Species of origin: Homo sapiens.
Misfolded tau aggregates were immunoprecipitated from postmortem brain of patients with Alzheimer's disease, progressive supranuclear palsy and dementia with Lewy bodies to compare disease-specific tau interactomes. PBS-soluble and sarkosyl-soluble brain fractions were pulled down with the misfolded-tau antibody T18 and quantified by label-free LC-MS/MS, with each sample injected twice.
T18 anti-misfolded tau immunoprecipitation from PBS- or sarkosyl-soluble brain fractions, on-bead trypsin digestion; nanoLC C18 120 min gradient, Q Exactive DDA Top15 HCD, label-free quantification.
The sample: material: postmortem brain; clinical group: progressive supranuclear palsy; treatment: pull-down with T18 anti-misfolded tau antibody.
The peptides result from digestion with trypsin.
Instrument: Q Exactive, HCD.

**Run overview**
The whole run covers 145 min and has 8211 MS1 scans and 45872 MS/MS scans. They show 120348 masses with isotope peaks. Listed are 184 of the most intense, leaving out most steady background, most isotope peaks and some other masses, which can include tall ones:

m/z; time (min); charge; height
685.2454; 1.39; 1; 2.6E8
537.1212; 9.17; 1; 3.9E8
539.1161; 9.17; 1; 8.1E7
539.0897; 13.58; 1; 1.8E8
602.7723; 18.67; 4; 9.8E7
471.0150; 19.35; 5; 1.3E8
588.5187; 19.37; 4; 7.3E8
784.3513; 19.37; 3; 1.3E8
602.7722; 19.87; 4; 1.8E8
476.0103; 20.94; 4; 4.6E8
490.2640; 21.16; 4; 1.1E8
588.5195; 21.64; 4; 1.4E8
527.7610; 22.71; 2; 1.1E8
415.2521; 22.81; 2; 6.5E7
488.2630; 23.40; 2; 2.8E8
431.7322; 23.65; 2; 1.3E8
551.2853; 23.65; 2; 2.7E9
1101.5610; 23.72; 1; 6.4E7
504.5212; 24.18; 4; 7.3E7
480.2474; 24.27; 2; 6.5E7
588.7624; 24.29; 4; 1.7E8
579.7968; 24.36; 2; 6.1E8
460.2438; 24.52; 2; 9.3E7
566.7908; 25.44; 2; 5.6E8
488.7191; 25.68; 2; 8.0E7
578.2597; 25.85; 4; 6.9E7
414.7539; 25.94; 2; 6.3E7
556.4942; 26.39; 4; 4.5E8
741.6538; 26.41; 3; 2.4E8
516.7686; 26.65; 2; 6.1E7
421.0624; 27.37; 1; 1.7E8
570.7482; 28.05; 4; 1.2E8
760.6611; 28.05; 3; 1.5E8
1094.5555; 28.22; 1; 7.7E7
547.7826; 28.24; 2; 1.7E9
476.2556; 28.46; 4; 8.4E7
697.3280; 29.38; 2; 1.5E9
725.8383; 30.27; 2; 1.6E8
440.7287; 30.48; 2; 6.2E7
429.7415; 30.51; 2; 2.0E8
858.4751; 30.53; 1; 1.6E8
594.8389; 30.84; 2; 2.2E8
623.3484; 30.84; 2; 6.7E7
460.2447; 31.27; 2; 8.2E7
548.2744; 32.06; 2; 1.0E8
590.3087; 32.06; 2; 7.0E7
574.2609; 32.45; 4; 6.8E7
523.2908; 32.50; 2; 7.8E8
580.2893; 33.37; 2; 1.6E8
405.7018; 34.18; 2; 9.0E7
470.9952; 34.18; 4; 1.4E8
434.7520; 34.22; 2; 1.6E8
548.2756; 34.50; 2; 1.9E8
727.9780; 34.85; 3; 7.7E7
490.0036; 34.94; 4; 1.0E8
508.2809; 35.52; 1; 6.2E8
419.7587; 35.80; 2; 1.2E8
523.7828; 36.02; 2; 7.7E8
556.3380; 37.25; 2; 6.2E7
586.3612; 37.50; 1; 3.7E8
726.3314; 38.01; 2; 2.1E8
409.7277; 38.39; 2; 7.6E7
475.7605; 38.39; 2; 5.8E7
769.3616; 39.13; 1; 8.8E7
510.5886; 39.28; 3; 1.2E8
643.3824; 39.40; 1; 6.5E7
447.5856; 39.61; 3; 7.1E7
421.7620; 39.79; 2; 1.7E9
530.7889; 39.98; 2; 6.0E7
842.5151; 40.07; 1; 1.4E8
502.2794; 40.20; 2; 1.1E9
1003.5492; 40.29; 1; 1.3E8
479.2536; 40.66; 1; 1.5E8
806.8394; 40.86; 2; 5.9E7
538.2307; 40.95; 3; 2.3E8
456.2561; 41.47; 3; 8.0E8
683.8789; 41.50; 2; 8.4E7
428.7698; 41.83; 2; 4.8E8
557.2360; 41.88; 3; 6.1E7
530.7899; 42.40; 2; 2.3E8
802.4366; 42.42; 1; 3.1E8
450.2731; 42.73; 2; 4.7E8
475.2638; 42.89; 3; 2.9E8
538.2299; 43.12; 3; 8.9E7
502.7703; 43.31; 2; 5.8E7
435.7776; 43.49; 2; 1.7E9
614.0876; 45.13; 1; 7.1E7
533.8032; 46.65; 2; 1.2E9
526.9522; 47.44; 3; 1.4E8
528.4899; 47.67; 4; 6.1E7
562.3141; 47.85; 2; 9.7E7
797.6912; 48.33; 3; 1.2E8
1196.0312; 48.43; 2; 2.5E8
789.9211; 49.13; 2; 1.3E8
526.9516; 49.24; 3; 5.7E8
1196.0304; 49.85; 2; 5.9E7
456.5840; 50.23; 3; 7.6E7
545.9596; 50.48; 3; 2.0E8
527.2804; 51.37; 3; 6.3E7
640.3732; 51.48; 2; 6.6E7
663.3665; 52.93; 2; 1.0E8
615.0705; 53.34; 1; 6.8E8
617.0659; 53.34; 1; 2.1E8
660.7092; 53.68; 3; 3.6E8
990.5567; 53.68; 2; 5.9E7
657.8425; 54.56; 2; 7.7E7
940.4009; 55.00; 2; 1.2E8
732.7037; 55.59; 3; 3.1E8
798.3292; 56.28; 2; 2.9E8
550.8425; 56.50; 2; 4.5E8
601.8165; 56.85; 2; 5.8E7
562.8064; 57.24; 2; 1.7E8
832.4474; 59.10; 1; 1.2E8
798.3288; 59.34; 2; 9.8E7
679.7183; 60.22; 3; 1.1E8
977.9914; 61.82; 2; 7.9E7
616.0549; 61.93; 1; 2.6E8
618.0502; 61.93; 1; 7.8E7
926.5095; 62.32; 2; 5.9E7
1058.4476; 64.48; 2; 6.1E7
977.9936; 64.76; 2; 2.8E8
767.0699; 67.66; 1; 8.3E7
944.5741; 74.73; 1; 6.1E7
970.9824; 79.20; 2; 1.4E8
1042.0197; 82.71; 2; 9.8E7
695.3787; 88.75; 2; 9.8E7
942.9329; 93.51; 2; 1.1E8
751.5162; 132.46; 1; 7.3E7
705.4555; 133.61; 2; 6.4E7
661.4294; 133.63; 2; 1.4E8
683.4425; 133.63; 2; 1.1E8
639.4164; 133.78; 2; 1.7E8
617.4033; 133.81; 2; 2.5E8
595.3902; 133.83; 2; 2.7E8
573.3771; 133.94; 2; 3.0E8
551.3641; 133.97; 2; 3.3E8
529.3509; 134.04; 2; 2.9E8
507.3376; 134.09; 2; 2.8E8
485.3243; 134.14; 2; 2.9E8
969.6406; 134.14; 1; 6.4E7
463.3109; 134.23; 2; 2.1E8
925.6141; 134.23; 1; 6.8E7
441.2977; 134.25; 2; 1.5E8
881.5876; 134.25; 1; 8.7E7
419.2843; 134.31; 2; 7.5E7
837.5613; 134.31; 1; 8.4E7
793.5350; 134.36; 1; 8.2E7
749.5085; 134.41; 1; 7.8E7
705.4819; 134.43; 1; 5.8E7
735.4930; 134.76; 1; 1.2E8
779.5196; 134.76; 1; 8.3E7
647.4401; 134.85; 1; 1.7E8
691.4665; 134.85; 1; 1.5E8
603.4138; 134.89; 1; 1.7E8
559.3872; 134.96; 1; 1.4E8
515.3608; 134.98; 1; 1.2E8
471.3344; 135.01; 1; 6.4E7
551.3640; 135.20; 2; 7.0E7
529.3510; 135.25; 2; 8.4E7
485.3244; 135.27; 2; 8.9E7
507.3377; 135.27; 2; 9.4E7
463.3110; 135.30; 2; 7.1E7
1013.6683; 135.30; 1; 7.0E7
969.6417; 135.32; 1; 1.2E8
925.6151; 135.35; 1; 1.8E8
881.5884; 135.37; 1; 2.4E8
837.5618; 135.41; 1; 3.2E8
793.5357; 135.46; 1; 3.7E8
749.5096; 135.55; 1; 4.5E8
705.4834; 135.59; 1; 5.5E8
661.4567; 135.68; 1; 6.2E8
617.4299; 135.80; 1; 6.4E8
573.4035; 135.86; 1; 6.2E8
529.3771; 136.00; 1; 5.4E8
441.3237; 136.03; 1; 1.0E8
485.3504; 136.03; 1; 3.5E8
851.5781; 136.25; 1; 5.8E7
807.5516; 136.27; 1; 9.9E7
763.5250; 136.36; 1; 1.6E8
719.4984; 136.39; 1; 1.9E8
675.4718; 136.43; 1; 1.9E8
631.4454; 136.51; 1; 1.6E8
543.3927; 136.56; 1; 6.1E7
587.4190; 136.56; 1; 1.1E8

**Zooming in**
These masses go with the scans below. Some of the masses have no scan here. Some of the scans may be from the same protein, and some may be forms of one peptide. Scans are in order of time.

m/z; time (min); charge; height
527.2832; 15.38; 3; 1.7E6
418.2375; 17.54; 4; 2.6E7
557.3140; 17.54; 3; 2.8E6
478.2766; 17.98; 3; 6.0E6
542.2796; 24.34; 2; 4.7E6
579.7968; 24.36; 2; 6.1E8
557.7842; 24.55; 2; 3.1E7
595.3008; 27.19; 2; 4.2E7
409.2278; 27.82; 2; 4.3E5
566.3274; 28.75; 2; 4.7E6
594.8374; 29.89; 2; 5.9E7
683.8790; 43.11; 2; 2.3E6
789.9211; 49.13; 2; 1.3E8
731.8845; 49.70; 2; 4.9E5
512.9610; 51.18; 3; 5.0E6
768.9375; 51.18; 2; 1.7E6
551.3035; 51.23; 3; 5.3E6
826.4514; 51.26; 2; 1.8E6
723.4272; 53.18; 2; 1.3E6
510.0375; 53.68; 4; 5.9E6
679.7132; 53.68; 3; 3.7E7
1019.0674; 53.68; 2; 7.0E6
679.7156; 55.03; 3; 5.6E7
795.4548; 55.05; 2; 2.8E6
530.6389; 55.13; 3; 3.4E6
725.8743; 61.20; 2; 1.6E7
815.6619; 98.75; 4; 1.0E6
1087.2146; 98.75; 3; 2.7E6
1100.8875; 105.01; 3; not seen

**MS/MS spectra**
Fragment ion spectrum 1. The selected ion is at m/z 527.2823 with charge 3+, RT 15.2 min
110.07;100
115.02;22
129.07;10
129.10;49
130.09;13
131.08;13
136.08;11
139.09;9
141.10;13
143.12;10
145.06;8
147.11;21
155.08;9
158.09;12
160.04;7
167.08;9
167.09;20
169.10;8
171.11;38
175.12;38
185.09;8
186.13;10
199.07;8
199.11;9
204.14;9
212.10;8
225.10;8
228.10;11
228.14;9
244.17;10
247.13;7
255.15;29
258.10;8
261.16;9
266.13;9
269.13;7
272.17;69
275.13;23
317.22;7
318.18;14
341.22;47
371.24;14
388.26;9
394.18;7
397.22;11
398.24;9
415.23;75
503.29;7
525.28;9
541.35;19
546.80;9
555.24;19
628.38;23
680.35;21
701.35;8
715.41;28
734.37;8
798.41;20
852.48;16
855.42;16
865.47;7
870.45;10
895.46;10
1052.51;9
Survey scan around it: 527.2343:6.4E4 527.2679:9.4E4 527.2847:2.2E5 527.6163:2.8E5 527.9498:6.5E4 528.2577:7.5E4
Fragment ions:
y1 +K: 147.11
y2 +G: 204.14
y3 +G: 261.16
y3^2: 131.08
y4 +G: 318.18
y5 +P: 415.23
y7 +HQ: 680.35
y8 +K[Carbamidomethyl]: 865.47
y10^2 +NL: 546.80
b2 +IG: 171.11
y1-H2O: 129.10
y1-NH3: 130.09
y2-H2O: 186.13
a2: 143.12
internal PGG: 212.10
internal PGGG: 269.13
immonium H: 110.07
Call: IGSTENLK[Carbamidomethyl]HQPGGGK, 65%; [Carbamidomethyl]-IGSTENLKHQPGGGK, 20%
The doubt is over which residue is modified.
Protein: Microtubule-associated protein tau (MAPT, P10636)

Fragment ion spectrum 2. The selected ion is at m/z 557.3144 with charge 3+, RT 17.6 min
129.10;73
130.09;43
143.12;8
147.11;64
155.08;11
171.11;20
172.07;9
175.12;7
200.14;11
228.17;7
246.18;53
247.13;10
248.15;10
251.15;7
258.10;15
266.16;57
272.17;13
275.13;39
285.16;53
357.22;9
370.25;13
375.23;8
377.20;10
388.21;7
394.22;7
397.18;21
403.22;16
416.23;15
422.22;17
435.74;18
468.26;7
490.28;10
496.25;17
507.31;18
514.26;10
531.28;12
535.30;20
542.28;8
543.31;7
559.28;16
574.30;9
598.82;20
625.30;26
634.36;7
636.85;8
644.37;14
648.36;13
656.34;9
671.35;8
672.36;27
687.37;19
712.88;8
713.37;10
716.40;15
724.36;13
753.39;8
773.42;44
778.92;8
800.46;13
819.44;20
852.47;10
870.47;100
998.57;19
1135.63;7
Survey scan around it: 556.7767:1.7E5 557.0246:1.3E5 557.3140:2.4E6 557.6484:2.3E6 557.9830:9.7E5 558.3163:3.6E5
Fragment ions:
y1 +K: 147.11
y2 +V: 246.18
y3 +E: 375.23
y7: 716.40
y8 +G: 773.42
y9 +P: 870.47
y9^2: 435.74
y10 +K: 998.57
y11 +H: 1135.63
y12^2 +H: 636.85
y15^2 +GNI: 778.92
b2 +LG: 171.11
b3 +N: 285.16
b5 +IH: 535.30
b6 +H: 672.36
b7 +K: 800.46
b12^2: 598.82
b13^2 +V: 648.36
b14^2 +E: 712.88
y1-H2O: 129.10
y1-NH3: 130.09
y2-H2O: 228.17
y3-H2O: 357.22
y9-H2O: 852.47
a2: 143.12
a5: 507.31
a6: 644.37
internal PG: 155.08
internal GN: 172.07
internal HH-CO: 247.13
internal IH: 251.15
internal HK: 266.16
internal HH: 275.13
internal IHH: 388.21
internal PGGGQ: 397.18
internal HHK: 403.22
internal GNIH: 422.22
internal PGGGQV: 496.25
b14^2 iso1: 713.37
Call: LGNIHHKPGGGQVEVK, 99%
Protein: Microtubule-associated protein tau (MAPT, P10636)

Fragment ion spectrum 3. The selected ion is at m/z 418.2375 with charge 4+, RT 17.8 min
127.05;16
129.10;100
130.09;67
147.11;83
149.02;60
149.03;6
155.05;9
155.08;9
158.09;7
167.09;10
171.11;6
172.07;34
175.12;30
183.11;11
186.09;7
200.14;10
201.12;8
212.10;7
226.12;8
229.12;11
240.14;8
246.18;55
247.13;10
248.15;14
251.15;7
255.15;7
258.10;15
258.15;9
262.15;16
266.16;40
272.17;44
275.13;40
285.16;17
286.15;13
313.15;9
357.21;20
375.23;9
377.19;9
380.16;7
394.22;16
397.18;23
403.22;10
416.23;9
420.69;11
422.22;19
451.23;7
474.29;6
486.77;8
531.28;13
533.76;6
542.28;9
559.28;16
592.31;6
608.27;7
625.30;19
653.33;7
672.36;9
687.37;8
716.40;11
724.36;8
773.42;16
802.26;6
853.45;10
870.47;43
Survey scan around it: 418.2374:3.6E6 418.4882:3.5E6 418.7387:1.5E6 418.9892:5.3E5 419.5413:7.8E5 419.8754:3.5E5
Same neutral mass as scan 2, at another charge and at about the same time. The peaks in common include scan 2's b3, b6, y1, y2, y3, y7, y8 and y9.
Fragment ions:
y1 +K: 147.11
y2 +V: 246.18
y3 +E: 375.23
y4 +V: 474.29
y7 +GGQ: 716.40
y8 +G: 773.42
y9 +P: 870.47
b2 +LG: 171.11
b3 +N: 285.16
b6 +IHH: 672.36
y1-H2O: 129.10
y1-NH3: 130.09
y3-H2O: 357.21
y9-NH3: 853.45
internal GGG: 172.07
internal PGG: 212.10
internal PGGGQ: 397.18
internal HHK: 403.22
internal GNIH: 422.22
Call: LGNIHHKPGGGQVEVK, 99%
Protein: Microtubule-associated protein tau (MAPT, P10636)

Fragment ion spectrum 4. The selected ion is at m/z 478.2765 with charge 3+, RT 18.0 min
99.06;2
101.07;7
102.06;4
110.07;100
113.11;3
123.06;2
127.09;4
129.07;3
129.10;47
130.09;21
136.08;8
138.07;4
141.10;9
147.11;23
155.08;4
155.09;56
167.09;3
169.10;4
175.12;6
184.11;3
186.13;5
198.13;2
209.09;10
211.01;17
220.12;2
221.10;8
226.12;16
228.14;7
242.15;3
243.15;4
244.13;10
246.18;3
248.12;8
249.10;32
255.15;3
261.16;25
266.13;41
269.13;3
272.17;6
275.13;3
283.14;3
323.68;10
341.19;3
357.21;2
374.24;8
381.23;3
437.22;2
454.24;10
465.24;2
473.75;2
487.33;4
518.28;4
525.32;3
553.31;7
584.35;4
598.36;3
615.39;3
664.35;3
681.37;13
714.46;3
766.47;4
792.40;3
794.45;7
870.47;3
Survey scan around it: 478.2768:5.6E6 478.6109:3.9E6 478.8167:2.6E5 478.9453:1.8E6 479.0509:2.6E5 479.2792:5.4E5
Fragment ions:
y1 +K: 147.11
y2 +N: 261.16
y3 +I: 374.24
y4 +I: 487.33
y5 +Q: 615.39
y6 +V: 714.46
y11^2: 584.35
b2 +HQ: 266.13
b9^2: 473.75
y1-H2O: 129.10
y1-NH3: 130.09
y2-H2O: 243.15
y2-NH3: 244.13
y3-NH3: 357.21
y5-NH3: 598.36
b2-H2O: 248.12
b2-NH3: 249.10
b9-NH3^2: 465.24
internal PG-CO: 127.09
internal PG: 155.08
internal QP-CO: 198.13
internal QP: 226.12
internal VQ: 228.14
internal QI: 242.15
internal PGGG: 269.13
internal QPG: 283.14
internal PGGGK[Carbamidomethyl]: 454.24
internal PGGGK[Carbamidomethyl]V: 553.31
immonium Q: 101.07
immonium H: 110.07
Call: HQPGGGK[Carbamidomethyl]VQIINK, 70%
Protein: Microtubule-associated protein tau (MAPT, P10636), if the peptide is right

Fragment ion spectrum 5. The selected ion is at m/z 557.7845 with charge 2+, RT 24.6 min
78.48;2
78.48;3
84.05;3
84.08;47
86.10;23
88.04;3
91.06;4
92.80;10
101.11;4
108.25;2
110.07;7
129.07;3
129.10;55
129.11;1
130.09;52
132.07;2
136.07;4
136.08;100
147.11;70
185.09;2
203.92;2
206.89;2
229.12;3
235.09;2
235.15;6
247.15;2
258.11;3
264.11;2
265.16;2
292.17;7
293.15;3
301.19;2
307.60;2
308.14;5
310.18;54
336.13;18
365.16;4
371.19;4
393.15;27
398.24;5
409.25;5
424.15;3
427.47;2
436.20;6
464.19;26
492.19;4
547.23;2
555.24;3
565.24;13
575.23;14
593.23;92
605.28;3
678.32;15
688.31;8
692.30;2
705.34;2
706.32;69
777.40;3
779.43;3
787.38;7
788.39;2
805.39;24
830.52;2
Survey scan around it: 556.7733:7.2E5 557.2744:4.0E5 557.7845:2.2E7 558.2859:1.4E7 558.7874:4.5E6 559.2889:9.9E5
Fragment ions:
y1 +K: 147.11
y2 +Y: 310.18
y3 +V: 409.25
y7: 779.43
b3 +TD[Dehydrated]H: 336.13
b4 +G: 393.15
b5 +A: 464.19
b6 +E: 593.23
b7 +I: 706.32
b8 +V: 805.39
y1-H2O: 129.10
y1-NH3: 130.09
y2-H2O: 292.17
y2-NH3: 293.15
b6-H2O: 575.23
b7-H2O: 688.31
b8-H2O: 787.38
a3: 308.14
a4: 365.16
a5: 436.20
a6: 565.24
a7: 678.32
a8: 777.40
internal GA: 129.07
internal D[Dehydrated]H: 235.09
internal GAE: 258.11
internal GAEI: 371.19
immonium E-H2O: 84.05
immonium K-NH3: 84.08
immonium L/I: 86.10
immonium K: 101.11
immonium H: 110.07
immonium Y: 136.08
Call: TD[Dehydrated]HGAEIVYK, 70%; T[Dehydrated]DHGAEIVYK, 15%
The doubt is over which residue is modified.
Protein: Microtubule-associated protein tau (MAPT, P10636)

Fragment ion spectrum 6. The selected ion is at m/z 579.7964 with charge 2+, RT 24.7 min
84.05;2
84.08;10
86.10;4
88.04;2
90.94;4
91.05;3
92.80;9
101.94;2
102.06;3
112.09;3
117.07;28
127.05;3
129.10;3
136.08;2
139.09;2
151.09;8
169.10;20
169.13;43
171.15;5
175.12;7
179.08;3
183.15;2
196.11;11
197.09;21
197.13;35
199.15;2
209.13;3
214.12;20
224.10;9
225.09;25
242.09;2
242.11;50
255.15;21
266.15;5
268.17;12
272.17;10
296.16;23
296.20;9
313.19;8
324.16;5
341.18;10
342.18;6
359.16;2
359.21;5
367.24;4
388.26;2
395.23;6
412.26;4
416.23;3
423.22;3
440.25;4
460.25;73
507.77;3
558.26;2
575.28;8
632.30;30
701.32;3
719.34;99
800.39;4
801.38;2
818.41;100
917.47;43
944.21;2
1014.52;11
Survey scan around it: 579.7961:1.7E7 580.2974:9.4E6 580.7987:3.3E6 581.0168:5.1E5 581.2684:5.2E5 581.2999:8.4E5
Fragment ions:
y1 +R: 175.12
y2 +P: 272.17
y3 +S: 359.21
y4 +T: 460.25
y5 +D: 575.28
y6 +G: 632.30
y7 +S: 719.34
y8 +V: 818.41
y9 +V: 917.47
y10 +P: 1014.52
y10^2: 507.77
b2 +[Carbamidomethyl]-SP: 242.11
b3 +V: 341.18
b4 +V: 440.25
y2-NH3: 255.15
y3-NH3: 342.18
y5-NH3: 558.26
y7-H2O: 701.32
y8-NH3: 801.38
b2-H2O: 224.10
a1: 117.07
a2: 214.12
a3: 313.19
a4: 412.26
internal PV-CO: 169.13
internal VV-CO: 171.15
internal PV: 197.13
internal VV: 199.15
internal PVV: 296.20
internal VSGD: 359.16
immonium D: 88.04
immonium R-NH3: 112.09
Call: [Carbamidomethyl]-SPVVSGDTSPR, 75%
Protein: Microtubule-associated protein tau (MAPT, P10636), if the peptide is right

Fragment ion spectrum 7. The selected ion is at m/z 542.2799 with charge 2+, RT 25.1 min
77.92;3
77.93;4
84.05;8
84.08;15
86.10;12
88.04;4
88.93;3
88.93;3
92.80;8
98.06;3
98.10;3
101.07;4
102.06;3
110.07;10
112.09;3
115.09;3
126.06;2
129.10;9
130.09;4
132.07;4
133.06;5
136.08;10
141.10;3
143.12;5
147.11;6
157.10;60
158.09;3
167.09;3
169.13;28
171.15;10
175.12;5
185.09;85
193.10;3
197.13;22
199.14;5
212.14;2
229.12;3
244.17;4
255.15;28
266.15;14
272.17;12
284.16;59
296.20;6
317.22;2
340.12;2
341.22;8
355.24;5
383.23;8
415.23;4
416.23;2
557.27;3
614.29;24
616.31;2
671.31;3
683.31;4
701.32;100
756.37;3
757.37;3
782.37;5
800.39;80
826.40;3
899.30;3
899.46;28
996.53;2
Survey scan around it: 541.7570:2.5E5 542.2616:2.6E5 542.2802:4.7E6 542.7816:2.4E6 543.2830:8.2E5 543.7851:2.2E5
Fragment ions:
y1 +R: 175.12
y2 +P: 272.17
y5 +D[Dehydrated]TS: 557.27
y6 +G: 614.29
y7 +S: 701.32
y8 +V: 800.39
y9 +V: 899.46
b2 +SP: 185.09
b3 +V: 284.16
b4 +V: 383.23
y1-NH3: 158.09
y2-NH3: 255.15
y7-H2O: 683.31
b3-H2O: 266.15
a2: 157.10
a4: 355.24
internal PV-CO: 169.13
internal VV-CO: 171.15
internal PV: 197.13
internal VV: 199.14
internal PVV: 296.20
immonium R-NH3: 112.09
Call: SPVVSGD[Dehydrated]TSPR, 60%; SPVVSGDTS[Dehydrated]PR, 20%; SPVVSGDT[Dehydrated]SPR, 10%
The doubt is over which residue is modified.
Protein: Microtubule-associated protein tau (MAPT, P10636)

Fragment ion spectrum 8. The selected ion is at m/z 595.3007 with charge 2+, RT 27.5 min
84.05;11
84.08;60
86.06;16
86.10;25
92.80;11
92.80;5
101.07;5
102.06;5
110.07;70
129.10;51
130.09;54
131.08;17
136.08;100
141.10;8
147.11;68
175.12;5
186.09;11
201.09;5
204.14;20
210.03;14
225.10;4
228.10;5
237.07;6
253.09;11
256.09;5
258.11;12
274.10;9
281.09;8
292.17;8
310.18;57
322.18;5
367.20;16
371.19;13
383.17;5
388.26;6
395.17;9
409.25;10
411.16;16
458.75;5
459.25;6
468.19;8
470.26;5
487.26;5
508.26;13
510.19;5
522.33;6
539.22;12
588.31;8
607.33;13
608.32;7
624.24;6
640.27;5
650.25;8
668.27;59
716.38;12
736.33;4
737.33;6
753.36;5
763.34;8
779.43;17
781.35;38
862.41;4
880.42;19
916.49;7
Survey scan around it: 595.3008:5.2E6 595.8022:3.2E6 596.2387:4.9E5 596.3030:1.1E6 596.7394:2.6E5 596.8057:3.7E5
Fragment ions:
y1 +K: 147.11
y2 +Y: 310.18
y3 +V: 409.25
y4 +I: 522.33
y7 +GAE: 779.43
y8 +H: 916.49
y8^2: 458.75
b2 +[Carbamidomethyl]-TD: 274.10
b3 +H: 411.16
b4 +G: 468.19
b5 +A: 539.22
b6 +E: 668.27
b7 +I: 781.35
b8 +V: 880.42
y1-H2O: 129.10
y1-NH3: 130.09
y2-H2O: 292.17
b2-H2O: 256.09
b6-H2O: 650.25
b7-H2O: 763.34
b8-H2O: 862.41
a1: 131.08
a3: 383.17
a6: 640.27
a7: 753.36
internal AE: 201.09
internal DH-CO: 225.10
internal DH: 253.09
internal GAE: 258.11
internal GAEI: 371.19
internal HGAE: 395.17
immonium E-H2O: 84.05
immonium K-NH3: 84.08
immonium L/I: 86.10
immonium E: 102.06
immonium H: 110.07
immonium Y: 136.08
Call: [Carbamidomethyl]-TDHGAEIVYK, 45%; TD[Carbamidomethyl]HGAEIVYK, 25%
The doubt is over which residue is modified.
Protein: Microtubule-associated protein tau (MAPT, P10636), if the peptide is right

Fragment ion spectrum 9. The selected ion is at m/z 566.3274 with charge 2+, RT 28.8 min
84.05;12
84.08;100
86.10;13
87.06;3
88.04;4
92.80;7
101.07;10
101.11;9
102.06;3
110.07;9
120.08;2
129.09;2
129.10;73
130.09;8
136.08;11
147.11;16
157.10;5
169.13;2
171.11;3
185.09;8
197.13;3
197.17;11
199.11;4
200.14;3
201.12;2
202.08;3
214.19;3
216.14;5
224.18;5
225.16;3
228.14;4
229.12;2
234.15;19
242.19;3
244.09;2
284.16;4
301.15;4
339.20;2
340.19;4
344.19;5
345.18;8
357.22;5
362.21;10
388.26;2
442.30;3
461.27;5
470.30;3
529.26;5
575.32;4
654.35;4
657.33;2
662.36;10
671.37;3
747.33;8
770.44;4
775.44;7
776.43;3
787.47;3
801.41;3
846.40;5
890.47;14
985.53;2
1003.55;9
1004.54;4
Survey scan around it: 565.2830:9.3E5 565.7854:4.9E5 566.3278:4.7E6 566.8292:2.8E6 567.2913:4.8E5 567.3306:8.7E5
Fragment ions:
y1 +K: 147.11
y2 +S: 234.15
y3 +Q: 362.21
y4 +V: 461.27
y5 +N: 575.32
y6 +S: 662.36
y7 +L: 775.44
y8 +D: 890.47
y9 +L: 1003.55
b2 +KL: 242.19
b3 +D: 357.22
b4 +L: 470.30
b6 +SN: 671.37
b7 +V: 770.44
y1-H2O: 129.10
y1-NH3: 130.09
y2-H2O: 216.14
y3-H2O: 344.19
y3-NH3: 345.18
b2-H2O: 224.18
b2-NH3: 225.16
b3-H2O: 339.20
b3-NH3: 340.19
b6-NH3: 654.35
a1: 101.11
a2: 214.19
a4: 442.30
internal SNV: 301.15
immonium Q-NH3: 84.05
immonium K-NH3: 84.08
immonium L/I: 86.10
immonium N: 87.06
immonium D: 88.04
immonium Q: 101.07
Call: KLDLSNVQSK, 99%
Protein: Microtubule-associated protein tau (MAPT, P10636)

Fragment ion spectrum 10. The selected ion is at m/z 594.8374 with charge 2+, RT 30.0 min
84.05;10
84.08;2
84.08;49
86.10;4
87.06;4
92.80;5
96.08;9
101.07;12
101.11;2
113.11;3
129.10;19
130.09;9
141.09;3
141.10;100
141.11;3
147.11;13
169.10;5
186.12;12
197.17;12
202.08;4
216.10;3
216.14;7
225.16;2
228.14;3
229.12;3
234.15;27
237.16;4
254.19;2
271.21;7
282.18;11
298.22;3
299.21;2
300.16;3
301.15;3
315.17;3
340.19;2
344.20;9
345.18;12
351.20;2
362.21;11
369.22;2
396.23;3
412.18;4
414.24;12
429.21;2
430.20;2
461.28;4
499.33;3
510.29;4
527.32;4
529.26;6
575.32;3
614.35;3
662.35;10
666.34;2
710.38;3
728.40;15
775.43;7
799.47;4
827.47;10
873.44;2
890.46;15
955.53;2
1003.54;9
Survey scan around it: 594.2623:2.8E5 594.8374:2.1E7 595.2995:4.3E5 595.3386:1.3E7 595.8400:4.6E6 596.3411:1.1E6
Relative to scan 9, this peptide measures about 57.02 Da heavier. Recurring here: scan 9's y2, y3, y4, y5, y6, y7, y8 and y9. Moved by the same mass: scan 9's b2 to 299.21, b3 to 414.24, b4 to 527.32, b6 to 728.40, b7 to 827.47.
Fragment ions:
y1 +K: 147.11
y2 +S: 234.15
y3 +Q: 362.21
y4 +V: 461.28
y5 +N: 575.32
y6 +S: 662.35
y7 +L: 775.43
y8 +D: 890.46
y9 +L: 1003.54
b1 +[Carbamidomethyl]-K: 186.12
b2 +L: 299.21
b3 +D: 414.24
b4 +L: 527.32
b5 +S: 614.35
b6 +N: 728.40
b7 +V: 827.47
b8 +Q: 955.53
y1-H2O: 129.10
y1-NH3: 130.09
y2-H2O: 216.14
y3-H2O: 344.20
y3-NH3: 345.18
y8-NH3: 873.44
b2-NH3: 282.18
b3-H2O: 396.23
b4-NH3: 510.29
b6-H2O: 710.38
a2: 271.21
a4: 499.33
internal SN: 202.08
internal QS: 216.10
internal VQ: 228.14
internal LD: 229.12
internal SNV: 301.15
internal LSN: 315.17
internal SNVQ: 429.21
internal DLSN: 430.20
immonium Q-NH3: 84.05
immonium K-NH3: 84.08
immonium L/I: 86.10
immonium N: 87.06
immonium Q: 101.07
immonium K: 101.11
Call: [Carbamidomethyl]-KLDLSNVQSK, 75%; K[Carbamidomethyl]LDLSNVQSK, 10%
The doubt is over which residue is modified.
Protein: Microtubule-associated protein tau (MAPT, P10636)

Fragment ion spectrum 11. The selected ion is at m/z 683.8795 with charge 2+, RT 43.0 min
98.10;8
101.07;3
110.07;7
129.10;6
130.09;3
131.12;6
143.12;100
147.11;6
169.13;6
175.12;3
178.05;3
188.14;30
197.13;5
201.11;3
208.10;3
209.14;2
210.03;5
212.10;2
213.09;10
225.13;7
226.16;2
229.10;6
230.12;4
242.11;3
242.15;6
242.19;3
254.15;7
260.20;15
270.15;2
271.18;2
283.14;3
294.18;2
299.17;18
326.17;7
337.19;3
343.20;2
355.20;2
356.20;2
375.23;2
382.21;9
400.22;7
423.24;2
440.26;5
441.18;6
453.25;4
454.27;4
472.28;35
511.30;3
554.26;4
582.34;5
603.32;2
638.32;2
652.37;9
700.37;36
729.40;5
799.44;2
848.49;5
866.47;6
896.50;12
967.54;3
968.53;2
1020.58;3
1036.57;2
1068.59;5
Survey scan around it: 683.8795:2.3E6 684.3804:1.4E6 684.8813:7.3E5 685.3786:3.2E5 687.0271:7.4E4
Fragment ions:
y1 +K: 147.11
y2 +L: 260.20
y3 +D: 375.23
y4 +P: 472.28
y5 +M: 603.32
y6 +P: 700.37
y7 +V: 799.44
y8 +P: 896.50
y9 +A: 967.54
y10 +T: 1068.59
b2 +[Carbamidomethyl]-LQ: 299.17
b3 +T: 400.22
y1-H2O: 129.10
y1-NH3: 130.09
y2-H2O: 242.19
y4-H2O: 454.27
b3-H2O: 382.21
b4-H2O: 453.25
a1: 143.12
a2: 271.18
internal PV-CO: 169.13
internal PV: 197.13
internal PM-CO: 201.11
internal QT-H2O: 212.10
internal PD: 213.09
internal PM: 229.10
internal QT: 230.12
internal TAP: 270.15
internal PVP: 294.18
internal PDL: 326.17
internal PMPD: 441.18
internal PMPDL: 554.26
immonium Q: 101.07
Call: [Carbamidomethyl]-LQTAPVPMPDLK, 75%
Protein: Microtubule-associated protein tau (MAPT, P10636), if the peptide is right

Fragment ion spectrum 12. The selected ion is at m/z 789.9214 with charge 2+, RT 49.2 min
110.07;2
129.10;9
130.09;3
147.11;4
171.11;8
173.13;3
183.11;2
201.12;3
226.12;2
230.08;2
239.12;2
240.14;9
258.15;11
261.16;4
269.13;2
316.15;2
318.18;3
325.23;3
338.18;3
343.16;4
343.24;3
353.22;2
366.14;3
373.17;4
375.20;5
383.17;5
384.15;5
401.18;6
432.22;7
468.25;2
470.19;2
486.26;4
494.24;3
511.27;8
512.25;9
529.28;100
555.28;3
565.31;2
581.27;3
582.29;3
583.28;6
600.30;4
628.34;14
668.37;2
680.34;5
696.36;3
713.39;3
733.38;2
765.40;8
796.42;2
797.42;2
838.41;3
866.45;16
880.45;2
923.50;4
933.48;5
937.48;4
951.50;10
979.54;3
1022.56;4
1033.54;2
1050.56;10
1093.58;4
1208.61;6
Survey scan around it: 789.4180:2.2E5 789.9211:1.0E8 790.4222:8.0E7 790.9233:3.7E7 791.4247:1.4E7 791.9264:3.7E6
Fragment ions:
y1 +K: 147.11
y2 +N: 261.16
y3 +G: 318.18
y4 +G: 375.20
y5 +G: 432.22
y6 +P: 529.28
y7 +V: 628.34
y8 +H: 765.40
y9 +T: 866.45
y10 +I: 979.54
y11 +N: 1093.58
y12 +D: 1208.61
y15^2 +GSL: 733.38
b2 +IG: 171.11
b3 +S: 258.15
b5 +LD: 486.26
b6 +N: 600.30
b7 +I: 713.39
b9 +TH: 951.50
b10 +V: 1050.56
y1-H2O: 129.10
y1-NH3: 130.09
y6-NH3: 512.25
b3-H2O: 240.14
b4-H2O: 353.22
b5-H2O: 468.25
b6-H2O: 582.29
b6-NH3: 583.28
b7-NH3: 696.36
b8-H2O: 796.42
b8-NH3: 797.42
b9-H2O: 933.48
b10-NH3: 1033.54
a9: 923.50
a10: 1022.56
internal SL-CO: 173.13
internal SL-H2O: 183.11
internal SL: 201.12
internal DN: 230.08
internal TH: 239.12
internal PGGG: 269.13
internal SLD: 316.15
internal THV: 338.18
internal LDN: 343.16
internal GSLD: 373.17
internal PGGGN: 383.17
immonium H: 110.07
Call: IGSLDNITHVPGGGNK, 99%
Protein: Microtubule-associated protein tau (MAPT, P10636)

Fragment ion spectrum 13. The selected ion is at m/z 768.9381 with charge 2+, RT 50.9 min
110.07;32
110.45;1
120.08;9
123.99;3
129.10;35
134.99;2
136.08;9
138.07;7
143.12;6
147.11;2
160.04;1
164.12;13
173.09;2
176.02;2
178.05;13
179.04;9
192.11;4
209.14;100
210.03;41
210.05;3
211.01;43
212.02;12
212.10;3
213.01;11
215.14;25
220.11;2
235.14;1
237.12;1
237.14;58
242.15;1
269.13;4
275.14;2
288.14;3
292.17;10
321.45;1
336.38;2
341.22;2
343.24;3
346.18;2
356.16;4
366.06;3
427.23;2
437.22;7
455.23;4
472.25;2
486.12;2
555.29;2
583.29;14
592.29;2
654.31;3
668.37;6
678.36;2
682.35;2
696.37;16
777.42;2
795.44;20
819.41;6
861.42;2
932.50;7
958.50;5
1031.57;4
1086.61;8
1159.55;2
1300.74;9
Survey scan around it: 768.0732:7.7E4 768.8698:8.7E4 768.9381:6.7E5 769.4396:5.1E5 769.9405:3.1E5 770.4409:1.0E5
Fragment ions:
y2 +PV: 215.14
y3 +K: 343.24
y13: 1300.74
b2 +HV: 237.14
b7: 592.29
b8^2 +V: 346.18
b9 +Q: 819.41
b10 +I: 932.50
b11 +V: 1031.57
a2: 209.14
internal PGG: 212.10
internal QI: 242.15
internal PGGG: 269.13
internal YK: 292.17
internal VQI: 341.22
internal PGGGS: 356.16
internal PGGGSV: 455.23
immonium H: 110.07
immonium Y: 136.08
Call: HVPGGGSVQIVYKPV, 99%
Protein: Microtubule-associated protein tau (MAPT, P10636)

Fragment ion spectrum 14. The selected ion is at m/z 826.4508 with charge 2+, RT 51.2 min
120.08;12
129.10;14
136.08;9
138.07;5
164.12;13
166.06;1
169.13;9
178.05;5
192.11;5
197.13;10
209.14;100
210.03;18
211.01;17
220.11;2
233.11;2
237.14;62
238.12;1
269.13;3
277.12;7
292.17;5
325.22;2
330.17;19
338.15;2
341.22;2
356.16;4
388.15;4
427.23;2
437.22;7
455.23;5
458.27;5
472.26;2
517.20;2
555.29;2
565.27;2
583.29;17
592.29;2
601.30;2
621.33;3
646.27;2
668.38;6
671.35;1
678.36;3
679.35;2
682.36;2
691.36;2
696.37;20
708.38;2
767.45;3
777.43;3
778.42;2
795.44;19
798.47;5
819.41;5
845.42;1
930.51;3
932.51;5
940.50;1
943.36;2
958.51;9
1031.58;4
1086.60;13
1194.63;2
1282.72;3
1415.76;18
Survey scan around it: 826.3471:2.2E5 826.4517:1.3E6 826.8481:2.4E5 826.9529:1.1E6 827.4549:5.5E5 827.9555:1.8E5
Relative to scan 13, this peptide measures about 115.03 Da heavier. The peaks in common include scan 13's b2, b7, b9, b10 and b11. Moved by the same mass: scan 13's y2 to 330.17 (y3 here), y3 to 458.27 (y4 here), y13 to 1415.76 (y14 here).
Fragment ions:
y2 +VD: 233.11
y3 +P: 330.17
y4 +K: 458.27
y5 +Y: 621.33
y14: 1415.76
y14^2: 708.38
b2 +HV: 237.14
b7: 592.29
b8 +V: 691.36
b9 +Q: 819.41
b10 +I: 932.51
b11 +V: 1031.58
b12 +Y: 1194.63
a2: 209.14
internal VP-CO: 169.13
internal VP: 197.13
internal PGGG: 269.13
internal YK: 292.17
internal KPV: 325.22
internal VQI: 341.22
internal PGGGS: 356.16
internal PGGGSV: 455.23
immonium Y: 136.08
Call: HVPGGGSVQIVYKPVD, 99%
Protein: Microtubule-associated protein tau (MAPT, P10636)

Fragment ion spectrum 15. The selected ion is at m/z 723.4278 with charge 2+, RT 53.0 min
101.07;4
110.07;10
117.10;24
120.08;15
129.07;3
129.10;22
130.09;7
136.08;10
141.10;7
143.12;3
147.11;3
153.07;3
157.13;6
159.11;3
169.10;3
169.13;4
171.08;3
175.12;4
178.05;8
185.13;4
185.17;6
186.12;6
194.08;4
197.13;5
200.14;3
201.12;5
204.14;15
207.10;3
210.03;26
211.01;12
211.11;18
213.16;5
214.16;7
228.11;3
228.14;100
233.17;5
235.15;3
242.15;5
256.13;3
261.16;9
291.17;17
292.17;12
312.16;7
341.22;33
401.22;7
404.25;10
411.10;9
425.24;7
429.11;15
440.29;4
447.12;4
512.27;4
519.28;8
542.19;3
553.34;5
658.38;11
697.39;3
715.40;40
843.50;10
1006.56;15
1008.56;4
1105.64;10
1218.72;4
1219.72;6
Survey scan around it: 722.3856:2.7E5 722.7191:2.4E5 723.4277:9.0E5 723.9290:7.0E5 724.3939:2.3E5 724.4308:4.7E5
Fragment ions: none made
Call: unassigned

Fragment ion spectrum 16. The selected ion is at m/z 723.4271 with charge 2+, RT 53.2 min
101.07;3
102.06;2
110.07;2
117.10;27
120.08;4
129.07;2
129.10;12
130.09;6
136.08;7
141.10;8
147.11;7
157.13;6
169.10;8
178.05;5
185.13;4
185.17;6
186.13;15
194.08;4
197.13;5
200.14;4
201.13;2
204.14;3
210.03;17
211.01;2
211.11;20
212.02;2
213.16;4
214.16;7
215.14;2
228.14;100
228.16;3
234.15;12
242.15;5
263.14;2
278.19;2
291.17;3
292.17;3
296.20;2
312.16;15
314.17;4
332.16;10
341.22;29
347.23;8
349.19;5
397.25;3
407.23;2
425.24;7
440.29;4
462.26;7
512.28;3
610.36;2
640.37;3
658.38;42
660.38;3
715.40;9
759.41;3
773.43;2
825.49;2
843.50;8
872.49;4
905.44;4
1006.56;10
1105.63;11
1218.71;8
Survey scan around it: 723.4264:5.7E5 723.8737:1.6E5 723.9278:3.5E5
Fragment ions:
y1 +K: 147.11
y2 +S: 234.15
y3 +L: 347.23
y4 +D: 462.26
y6 +PV: 658.38
y7 +K[Carbamidomethyl]: 843.50
y8 +Y: 1006.56
y9 +V: 1105.63
y10 +I: 1218.71
b2 +VQ: 228.14
b3 +I: 341.22
b4 +V: 440.29
y1-H2O: 129.10
y1-NH3: 130.09
y6-H2O: 640.37
y7-H2O: 825.49
b2-NH3: 211.11
a2: 200.14
internal IV-CO: 185.17
internal PV: 197.13
internal LS: 201.13
internal IV: 213.16
internal QI-CO: 214.16
internal QI: 242.15
internal VY: 263.14
internal PVD: 312.16
internal YK[Carbamidomethyl]: 349.19
internal PVDL: 425.24
internal PVDLS: 512.28
immonium Q: 101.07
immonium Y: 136.08
Call: VQIVYK[Carbamidomethyl]PVDLSK, 75%
Protein: Microtubule-associated protein tau (MAPT, P10636), if the peptide is right

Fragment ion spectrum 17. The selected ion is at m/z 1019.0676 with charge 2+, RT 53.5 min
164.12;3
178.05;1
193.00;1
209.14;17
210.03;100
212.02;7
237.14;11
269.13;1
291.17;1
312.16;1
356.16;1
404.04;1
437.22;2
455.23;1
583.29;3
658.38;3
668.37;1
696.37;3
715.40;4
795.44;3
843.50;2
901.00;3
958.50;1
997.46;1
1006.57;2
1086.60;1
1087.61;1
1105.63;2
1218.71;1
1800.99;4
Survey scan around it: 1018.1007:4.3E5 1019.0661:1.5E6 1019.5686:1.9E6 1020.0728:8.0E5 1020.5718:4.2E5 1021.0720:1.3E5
Fragment ions:
y2 +SK[Carbamidomethyl]: 291.17
y6: 715.40
y7 +K: 843.50
y8 +Y: 1006.57
y9 +V: 1105.63
y10 +I: 1218.71
y17: 1800.99
y17^2: 901.00
b2 +HV: 237.14
y9-H2O: 1087.61
a2: 209.14
internal PGGG: 269.13
internal PVD: 312.16
internal PGGGS: 356.16
internal PGGGSV: 455.23
Call: HVPGGGSVQIVYKPVDLSK[Carbamidomethyl], 15%; HVPGGGSVQIVYKPVD[Carbamidomethyl]LSK, 10%; HVPGGGSVQIVYK[Carbamidomethyl]PVDLSK, 5%
The doubt is over which residue is modified.
Protein: Microtubule-associated protein tau (MAPT, P10636), if the peptide is right

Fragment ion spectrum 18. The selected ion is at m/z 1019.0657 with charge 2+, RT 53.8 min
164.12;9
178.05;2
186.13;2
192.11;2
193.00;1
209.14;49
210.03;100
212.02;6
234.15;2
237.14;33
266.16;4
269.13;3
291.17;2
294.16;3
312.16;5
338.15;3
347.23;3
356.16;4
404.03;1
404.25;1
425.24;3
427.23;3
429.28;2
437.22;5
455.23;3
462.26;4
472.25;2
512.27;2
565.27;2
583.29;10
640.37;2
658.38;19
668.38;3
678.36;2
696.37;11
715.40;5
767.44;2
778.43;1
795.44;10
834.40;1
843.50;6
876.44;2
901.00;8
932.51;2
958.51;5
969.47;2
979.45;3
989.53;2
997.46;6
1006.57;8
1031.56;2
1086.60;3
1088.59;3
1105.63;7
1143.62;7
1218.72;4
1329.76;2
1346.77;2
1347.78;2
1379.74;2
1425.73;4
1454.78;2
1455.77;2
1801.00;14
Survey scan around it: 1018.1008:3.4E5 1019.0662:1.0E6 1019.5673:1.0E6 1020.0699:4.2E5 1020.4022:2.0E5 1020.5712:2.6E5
Against scan 14, the neutral mass is about 385.23 Da heavier. Recurring here: that scan's b2, b10 and b11. Moved by the same mass, divided by the ion's charge: that scan's y4 to 843.50 (y7 here), y5 to 1006.57 (y8 here), y14 to 1801.00 (y17 here), y14^2 to 901.00 (y17^2 here).
Fragment ions:
y2 +SK: 234.15
y3 +L: 347.23
y4 +D: 462.26
y6 +PV: 658.38
y7 +K[Carbamidomethyl]: 843.50
y8 +Y: 1006.57
y9 +V: 1105.63
y10 +I: 1218.72
y11 +Q: 1346.77
y17: 1801.00
y17^2: 901.00
b2 +HV: 237.14
b10: 932.51
b11 +V: 1031.56
b13 +YK[Carbamidomethyl]: 1379.74
y6-H2O: 640.37
y8-NH3: 989.53
y9-NH3: 1088.59
y11-NH3: 1329.76
a2: 209.14
internal PGGG: 269.13
internal PVD: 312.16
internal PGGGS: 356.16
internal PVDL: 425.24
internal PGGGSV: 455.23
internal PVDLS: 512.27
y11 iso1: 1347.78
Call: HVPGGGSVQIVYK[Carbamidomethyl]PVDLSK, 90%
Protein: Microtubule-associated protein tau (MAPT, P10636)

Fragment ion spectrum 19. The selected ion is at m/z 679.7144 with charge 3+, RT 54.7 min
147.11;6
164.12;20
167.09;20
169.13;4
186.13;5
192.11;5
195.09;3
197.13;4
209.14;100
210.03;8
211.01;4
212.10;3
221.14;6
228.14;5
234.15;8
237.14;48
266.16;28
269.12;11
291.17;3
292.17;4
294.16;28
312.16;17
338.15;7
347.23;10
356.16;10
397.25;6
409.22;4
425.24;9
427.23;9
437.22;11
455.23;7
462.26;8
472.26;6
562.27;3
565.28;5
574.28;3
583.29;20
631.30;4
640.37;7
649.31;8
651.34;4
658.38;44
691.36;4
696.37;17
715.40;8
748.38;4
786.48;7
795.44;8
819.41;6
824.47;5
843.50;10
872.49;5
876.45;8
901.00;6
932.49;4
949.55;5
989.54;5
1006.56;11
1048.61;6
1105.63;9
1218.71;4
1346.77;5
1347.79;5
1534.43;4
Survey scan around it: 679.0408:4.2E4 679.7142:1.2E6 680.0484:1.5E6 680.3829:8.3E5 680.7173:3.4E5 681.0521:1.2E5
The same neutral mass as scan 18, at another charge. The peaks in common include scan 18's y4, y6, y7, y8, y9, y10, y11 and y17^2.
Fragment ions:
y1 +K: 147.11
y2 +S: 234.15
y3 +L: 347.23
y4 +D: 462.26
y6 +PV: 658.38
y7 +K[Carbamidomethyl]: 843.50
y8 +Y: 1006.56
y9 +V: 1105.63
y10 +I: 1218.71
y11 +Q: 1346.77
y17^2: 901.00
b2 +HV: 237.14
b8: 691.36
b9 +Q: 819.41
b10 +I: 932.49
y6-H2O: 640.37
y8-NH3: 989.54
b7-H2O: 574.28
a2: 209.14
internal VP-CO: 169.13
internal VP: 197.13
internal PGG: 212.10
internal VQ: 228.14
internal PGGG: 269.12
internal PVD: 312.16
internal PGGGS: 356.16
internal PVDL: 425.24
internal PGGGSV: 455.23
y11 iso1: 1347.79
Call: HVPGGGSVQIVYK[Carbamidomethyl]PVDLSK, 55%; [Carbamidomethyl]-HVPGGGSVQIVYKPVDLSK, 10%
The doubt is over which residue is modified.
Protein: Microtubule-associated protein tau (MAPT, P10636), if the peptide is right

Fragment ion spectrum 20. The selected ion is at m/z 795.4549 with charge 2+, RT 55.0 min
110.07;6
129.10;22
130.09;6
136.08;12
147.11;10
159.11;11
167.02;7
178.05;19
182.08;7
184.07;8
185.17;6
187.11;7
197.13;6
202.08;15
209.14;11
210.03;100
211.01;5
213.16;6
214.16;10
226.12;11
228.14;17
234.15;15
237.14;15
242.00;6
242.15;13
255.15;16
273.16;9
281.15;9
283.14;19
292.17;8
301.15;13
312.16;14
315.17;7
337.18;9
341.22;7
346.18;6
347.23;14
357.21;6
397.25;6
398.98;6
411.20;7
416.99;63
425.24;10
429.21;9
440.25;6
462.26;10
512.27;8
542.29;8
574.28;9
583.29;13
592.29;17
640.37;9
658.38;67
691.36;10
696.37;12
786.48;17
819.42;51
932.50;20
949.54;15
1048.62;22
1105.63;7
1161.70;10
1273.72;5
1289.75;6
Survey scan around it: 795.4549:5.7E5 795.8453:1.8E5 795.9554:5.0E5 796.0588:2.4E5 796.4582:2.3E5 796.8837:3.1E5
Compared with scan 18, this peptide measures about 447.22 Da lighter. The peaks in common include scan 18's y2, y3, y4 and y6.
Fragment ions:
y1 +K: 147.11
y2 +S: 234.15
y3 +L: 347.23
y4 +D: 462.26
y6 +PV: 658.38
y7 +K: 786.48
y8 +Y: 949.54
y9 +V: 1048.62
y10 +I: 1161.70
y11 +Q: 1289.75
b3 +GGS: 202.08
b4 +V: 301.15
b5 +Q: 429.21
b6 +I: 542.29
y1-H2O: 129.10
y1-NH3: 130.09
y6-H2O: 640.37
b3-H2O: 184.07
b4-H2O: 283.14
b5-H2O: 411.20
a4: 273.16
internal PVD: 312.16
internal SVQ: 315.17
internal VQI: 341.22
internal PVDL: 425.24
internal KPVD: 440.25
internal PVDLS: 512.27
immonium Y: 136.08
Call: GGSVQIVYKPVDLSK, 99%
Protein: Microtubule-associated protein tau (MAPT, P10636)

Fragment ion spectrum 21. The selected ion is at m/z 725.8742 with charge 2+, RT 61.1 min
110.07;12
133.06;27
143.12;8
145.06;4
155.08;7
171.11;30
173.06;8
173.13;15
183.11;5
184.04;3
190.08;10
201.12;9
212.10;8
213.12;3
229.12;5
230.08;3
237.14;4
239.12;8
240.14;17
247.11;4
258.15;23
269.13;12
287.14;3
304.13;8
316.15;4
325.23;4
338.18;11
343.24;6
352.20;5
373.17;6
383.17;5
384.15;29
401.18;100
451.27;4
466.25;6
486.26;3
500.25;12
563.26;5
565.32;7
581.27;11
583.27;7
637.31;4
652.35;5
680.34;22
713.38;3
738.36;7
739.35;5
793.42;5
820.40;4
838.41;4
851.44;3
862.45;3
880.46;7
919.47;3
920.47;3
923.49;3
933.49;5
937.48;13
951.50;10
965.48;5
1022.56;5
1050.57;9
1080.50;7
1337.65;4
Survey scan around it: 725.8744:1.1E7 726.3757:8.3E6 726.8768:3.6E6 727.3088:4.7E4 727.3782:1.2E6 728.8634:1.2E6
Against scan 12, this peptide measures about 128.09 Da lighter. Shared peaks include that scan's b2, b3, b5, b7, b9 and b10. Shifted by that mass: that scan's y2 to 133.06 (y1 here), y3 to 190.08 (y2 here), y4 to 247.11 (y3 here), y5 to 304.13 (y4 here), y6 to 401.18 (y5 here).
Fragment ions:
y1 +N: 133.06
y2 +G: 190.08
y3 +G: 247.11
y4 +G: 304.13
y5 +P: 401.18
y6 +V: 500.25
y7 +H: 637.31
y8 +T: 738.36
y9 +I: 851.44
y10 +N: 965.48
y14: 1337.65
b2 +IG: 171.11
b3 +S: 258.15
b5 +LD: 486.26
b7 +NI: 713.38
b9 +TH: 951.50
b10 +V: 1050.57
y2-NH3: 173.06
y3-NH3: 230.08
y5-NH3: 384.15
b3-H2O: 240.14
b6-NH3: 583.27
b9-H2O: 933.49
a2: 143.12
a10: 1022.56
internal GS: 145.06
internal PG: 155.08
internal SL-CO: 173.13
internal SL-H2O: 183.11
internal SL: 201.12
internal PGG: 212.10
internal LD: 229.12
internal HV: 237.14
internal TH: 239.12
internal PGGG: 269.13
internal SLD: 316.15
internal THV: 338.18
internal ITH: 352.20
internal GSLD: 373.17
internal ITHV: 451.27
internal NITH: 466.25
immonium H: 110.07
Call: IGSLDNITHVPGGGN, 99%
Protein: Microtubule-associated protein tau (MAPT, P10636)

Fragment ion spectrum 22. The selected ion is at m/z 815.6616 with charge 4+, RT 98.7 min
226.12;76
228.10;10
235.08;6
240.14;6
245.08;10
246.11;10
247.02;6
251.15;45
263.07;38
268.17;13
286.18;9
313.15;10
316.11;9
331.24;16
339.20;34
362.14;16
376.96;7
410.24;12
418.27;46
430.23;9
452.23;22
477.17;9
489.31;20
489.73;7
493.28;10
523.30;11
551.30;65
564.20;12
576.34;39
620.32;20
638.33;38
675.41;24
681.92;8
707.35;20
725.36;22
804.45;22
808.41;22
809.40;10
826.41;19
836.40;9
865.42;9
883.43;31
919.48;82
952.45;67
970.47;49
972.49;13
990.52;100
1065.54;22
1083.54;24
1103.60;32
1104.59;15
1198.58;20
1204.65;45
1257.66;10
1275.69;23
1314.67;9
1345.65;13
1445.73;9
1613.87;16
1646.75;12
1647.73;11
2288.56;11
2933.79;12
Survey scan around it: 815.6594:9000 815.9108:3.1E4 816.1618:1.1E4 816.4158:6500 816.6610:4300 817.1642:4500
Fragment ions:
y3 +LAK: 331.24
y4 +S: 418.27
y5 +A: 489.31
y6 +S: 576.34
y7 +V: 675.41
y8 +E: 804.45
y9 +D: 919.48
y10 +A: 990.52
y11 +L: 1103.60
y12 +T: 1204.65
y13 +A: 1275.69
y16 +PQL: 1613.87
b2 +HL: 251.15
b4 +SN: 452.23
b5 +V: 551.30
b6 +S: 638.33
b7 +S: 725.36
b8 +T: 826.41
b9 +G: 883.43
b10 +S: 970.47
b11 +I: 1083.54
b12 +D: 1198.58
b16: 1646.75
b6-H2O: 620.32
b7-H2O: 707.35
b9-H2O: 865.42
b10-H2O: 952.45
b11-H2O: 1065.54
a5: 523.30
internal PQ: 226.12
internal STG-H2O: 228.10
internal DM[Oxidation]-CO: 235.08
internal DE: 245.08
internal STG: 246.11
internal DM[Oxidation]: 263.07
internal LAT-H2O: 268.17
internal LAT: 286.18
internal SPQ: 313.15
internal ADE: 316.11
internal PQL: 339.20
internal DM[Oxidation]V: 362.14
internal PQLA: 410.24
internal DM[Oxidation]VD: 477.17
Call: HLSNVSSTGSIDM[Oxidation]VDSPQLATLADEVSASLAK, 99%
Protein: Microtubule-associated protein tau (MAPT, P10636)

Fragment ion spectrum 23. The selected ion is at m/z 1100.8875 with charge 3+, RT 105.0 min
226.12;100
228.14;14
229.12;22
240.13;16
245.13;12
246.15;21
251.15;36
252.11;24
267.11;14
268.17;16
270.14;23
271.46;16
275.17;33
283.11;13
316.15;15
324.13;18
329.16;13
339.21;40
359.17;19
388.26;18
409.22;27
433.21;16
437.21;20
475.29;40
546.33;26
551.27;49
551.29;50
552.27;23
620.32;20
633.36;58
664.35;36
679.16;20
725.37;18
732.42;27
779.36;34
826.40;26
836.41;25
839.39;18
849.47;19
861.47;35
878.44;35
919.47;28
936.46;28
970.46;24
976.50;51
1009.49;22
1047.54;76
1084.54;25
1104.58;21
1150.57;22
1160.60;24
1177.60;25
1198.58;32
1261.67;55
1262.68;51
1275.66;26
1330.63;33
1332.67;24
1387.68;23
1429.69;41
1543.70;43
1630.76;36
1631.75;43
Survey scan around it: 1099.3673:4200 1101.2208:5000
Fragment ions: none made
Call: not identified

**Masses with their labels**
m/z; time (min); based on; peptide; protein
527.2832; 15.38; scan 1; IGSTENLK[Carbamidomethyl]HQPGGGK (site uncertain); MAPT
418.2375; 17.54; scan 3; LGNIHHKPGGGQVEVK; MAPT
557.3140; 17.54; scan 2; LGNIHHKPGGGQVEVK; MAPT
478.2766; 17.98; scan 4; HQPGGGK[Carbamidomethyl]VQIINK (uncertain); MAPT, if the peptide is right
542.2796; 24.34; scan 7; SPVVSGD[Dehydrated]TSPR (site uncertain); MAPT
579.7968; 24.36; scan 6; [Carbamidomethyl]-SPVVSGDTSPR (uncertain); MAPT, if the peptide is right
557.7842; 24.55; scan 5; TD[Dehydrated]HGAEIVYK (site uncertain); MAPT
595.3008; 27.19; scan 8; [Carbamidomethyl]-TDHGAEIVYK (only a guess); MAPT, if the peptide is right
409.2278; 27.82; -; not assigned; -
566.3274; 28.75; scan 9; KLDLSNVQSK; MAPT
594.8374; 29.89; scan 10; [Carbamidomethyl]-KLDLSNVQSK (site uncertain); MAPT
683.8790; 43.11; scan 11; [Carbamidomethyl]-LQTAPVPMPDLK (uncertain); MAPT, if the peptide is right
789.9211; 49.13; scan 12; IGSLDNITHVPGGGNK; MAPT
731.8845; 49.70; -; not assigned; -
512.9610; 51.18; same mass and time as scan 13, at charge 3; HVPGGGSVQIVYKPV; MAPT
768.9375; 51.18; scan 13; HVPGGGSVQIVYKPV; MAPT
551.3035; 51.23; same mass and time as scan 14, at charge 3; HVPGGGSVQIVYKPVD; MAPT
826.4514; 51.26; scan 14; HVPGGGSVQIVYKPVD; MAPT
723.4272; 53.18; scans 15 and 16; VQIVYK[Carbamidomethyl]PVDLSK (uncertain); MAPT, if the peptide is right
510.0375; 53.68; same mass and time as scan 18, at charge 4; HVPGGGSVQIVYK[Carbamidomethyl]PVDLSK; MAPT
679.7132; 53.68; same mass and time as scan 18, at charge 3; HVPGGGSVQIVYK[Carbamidomethyl]PVDLSK; MAPT
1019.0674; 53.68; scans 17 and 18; HVPGGGSVQIVYK[Carbamidomethyl]PVDLSK; MAPT
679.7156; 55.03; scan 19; HVPGGGSVQIVYK[Carbamidomethyl]PVDLSK (uncertain); MAPT, if the peptide is right
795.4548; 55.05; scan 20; GGSVQIVYKPVDLSK; MAPT
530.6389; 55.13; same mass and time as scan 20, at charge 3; GGSVQIVYKPVDLSK; MAPT
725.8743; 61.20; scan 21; IGSLDNITHVPGGGN; MAPT
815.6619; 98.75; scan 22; HLSNVSSTGSIDM[Oxidation]VDSPQLATLADEVSASLAK; MAPT
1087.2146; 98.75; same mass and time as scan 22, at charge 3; HLSNVSSTGSIDM[Oxidation]VDSPQLATLADEVSASLAK; MAPT
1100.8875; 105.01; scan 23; not assigned; -

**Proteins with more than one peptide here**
- Scans 1, 2, 3, 5, 7, 9, 10, 12, 13, 14, 18, 20, 21 and 22: 12 peptides of Microtubule-associated protein tau (MAPT, P10636). These scans cover residues 577-591, 598-607, 616-634, 642-657, 671-686 and 703-755 of its 758 residues. Scans 4, 6, 8, 11, 16, 17 and 19 may belong here too.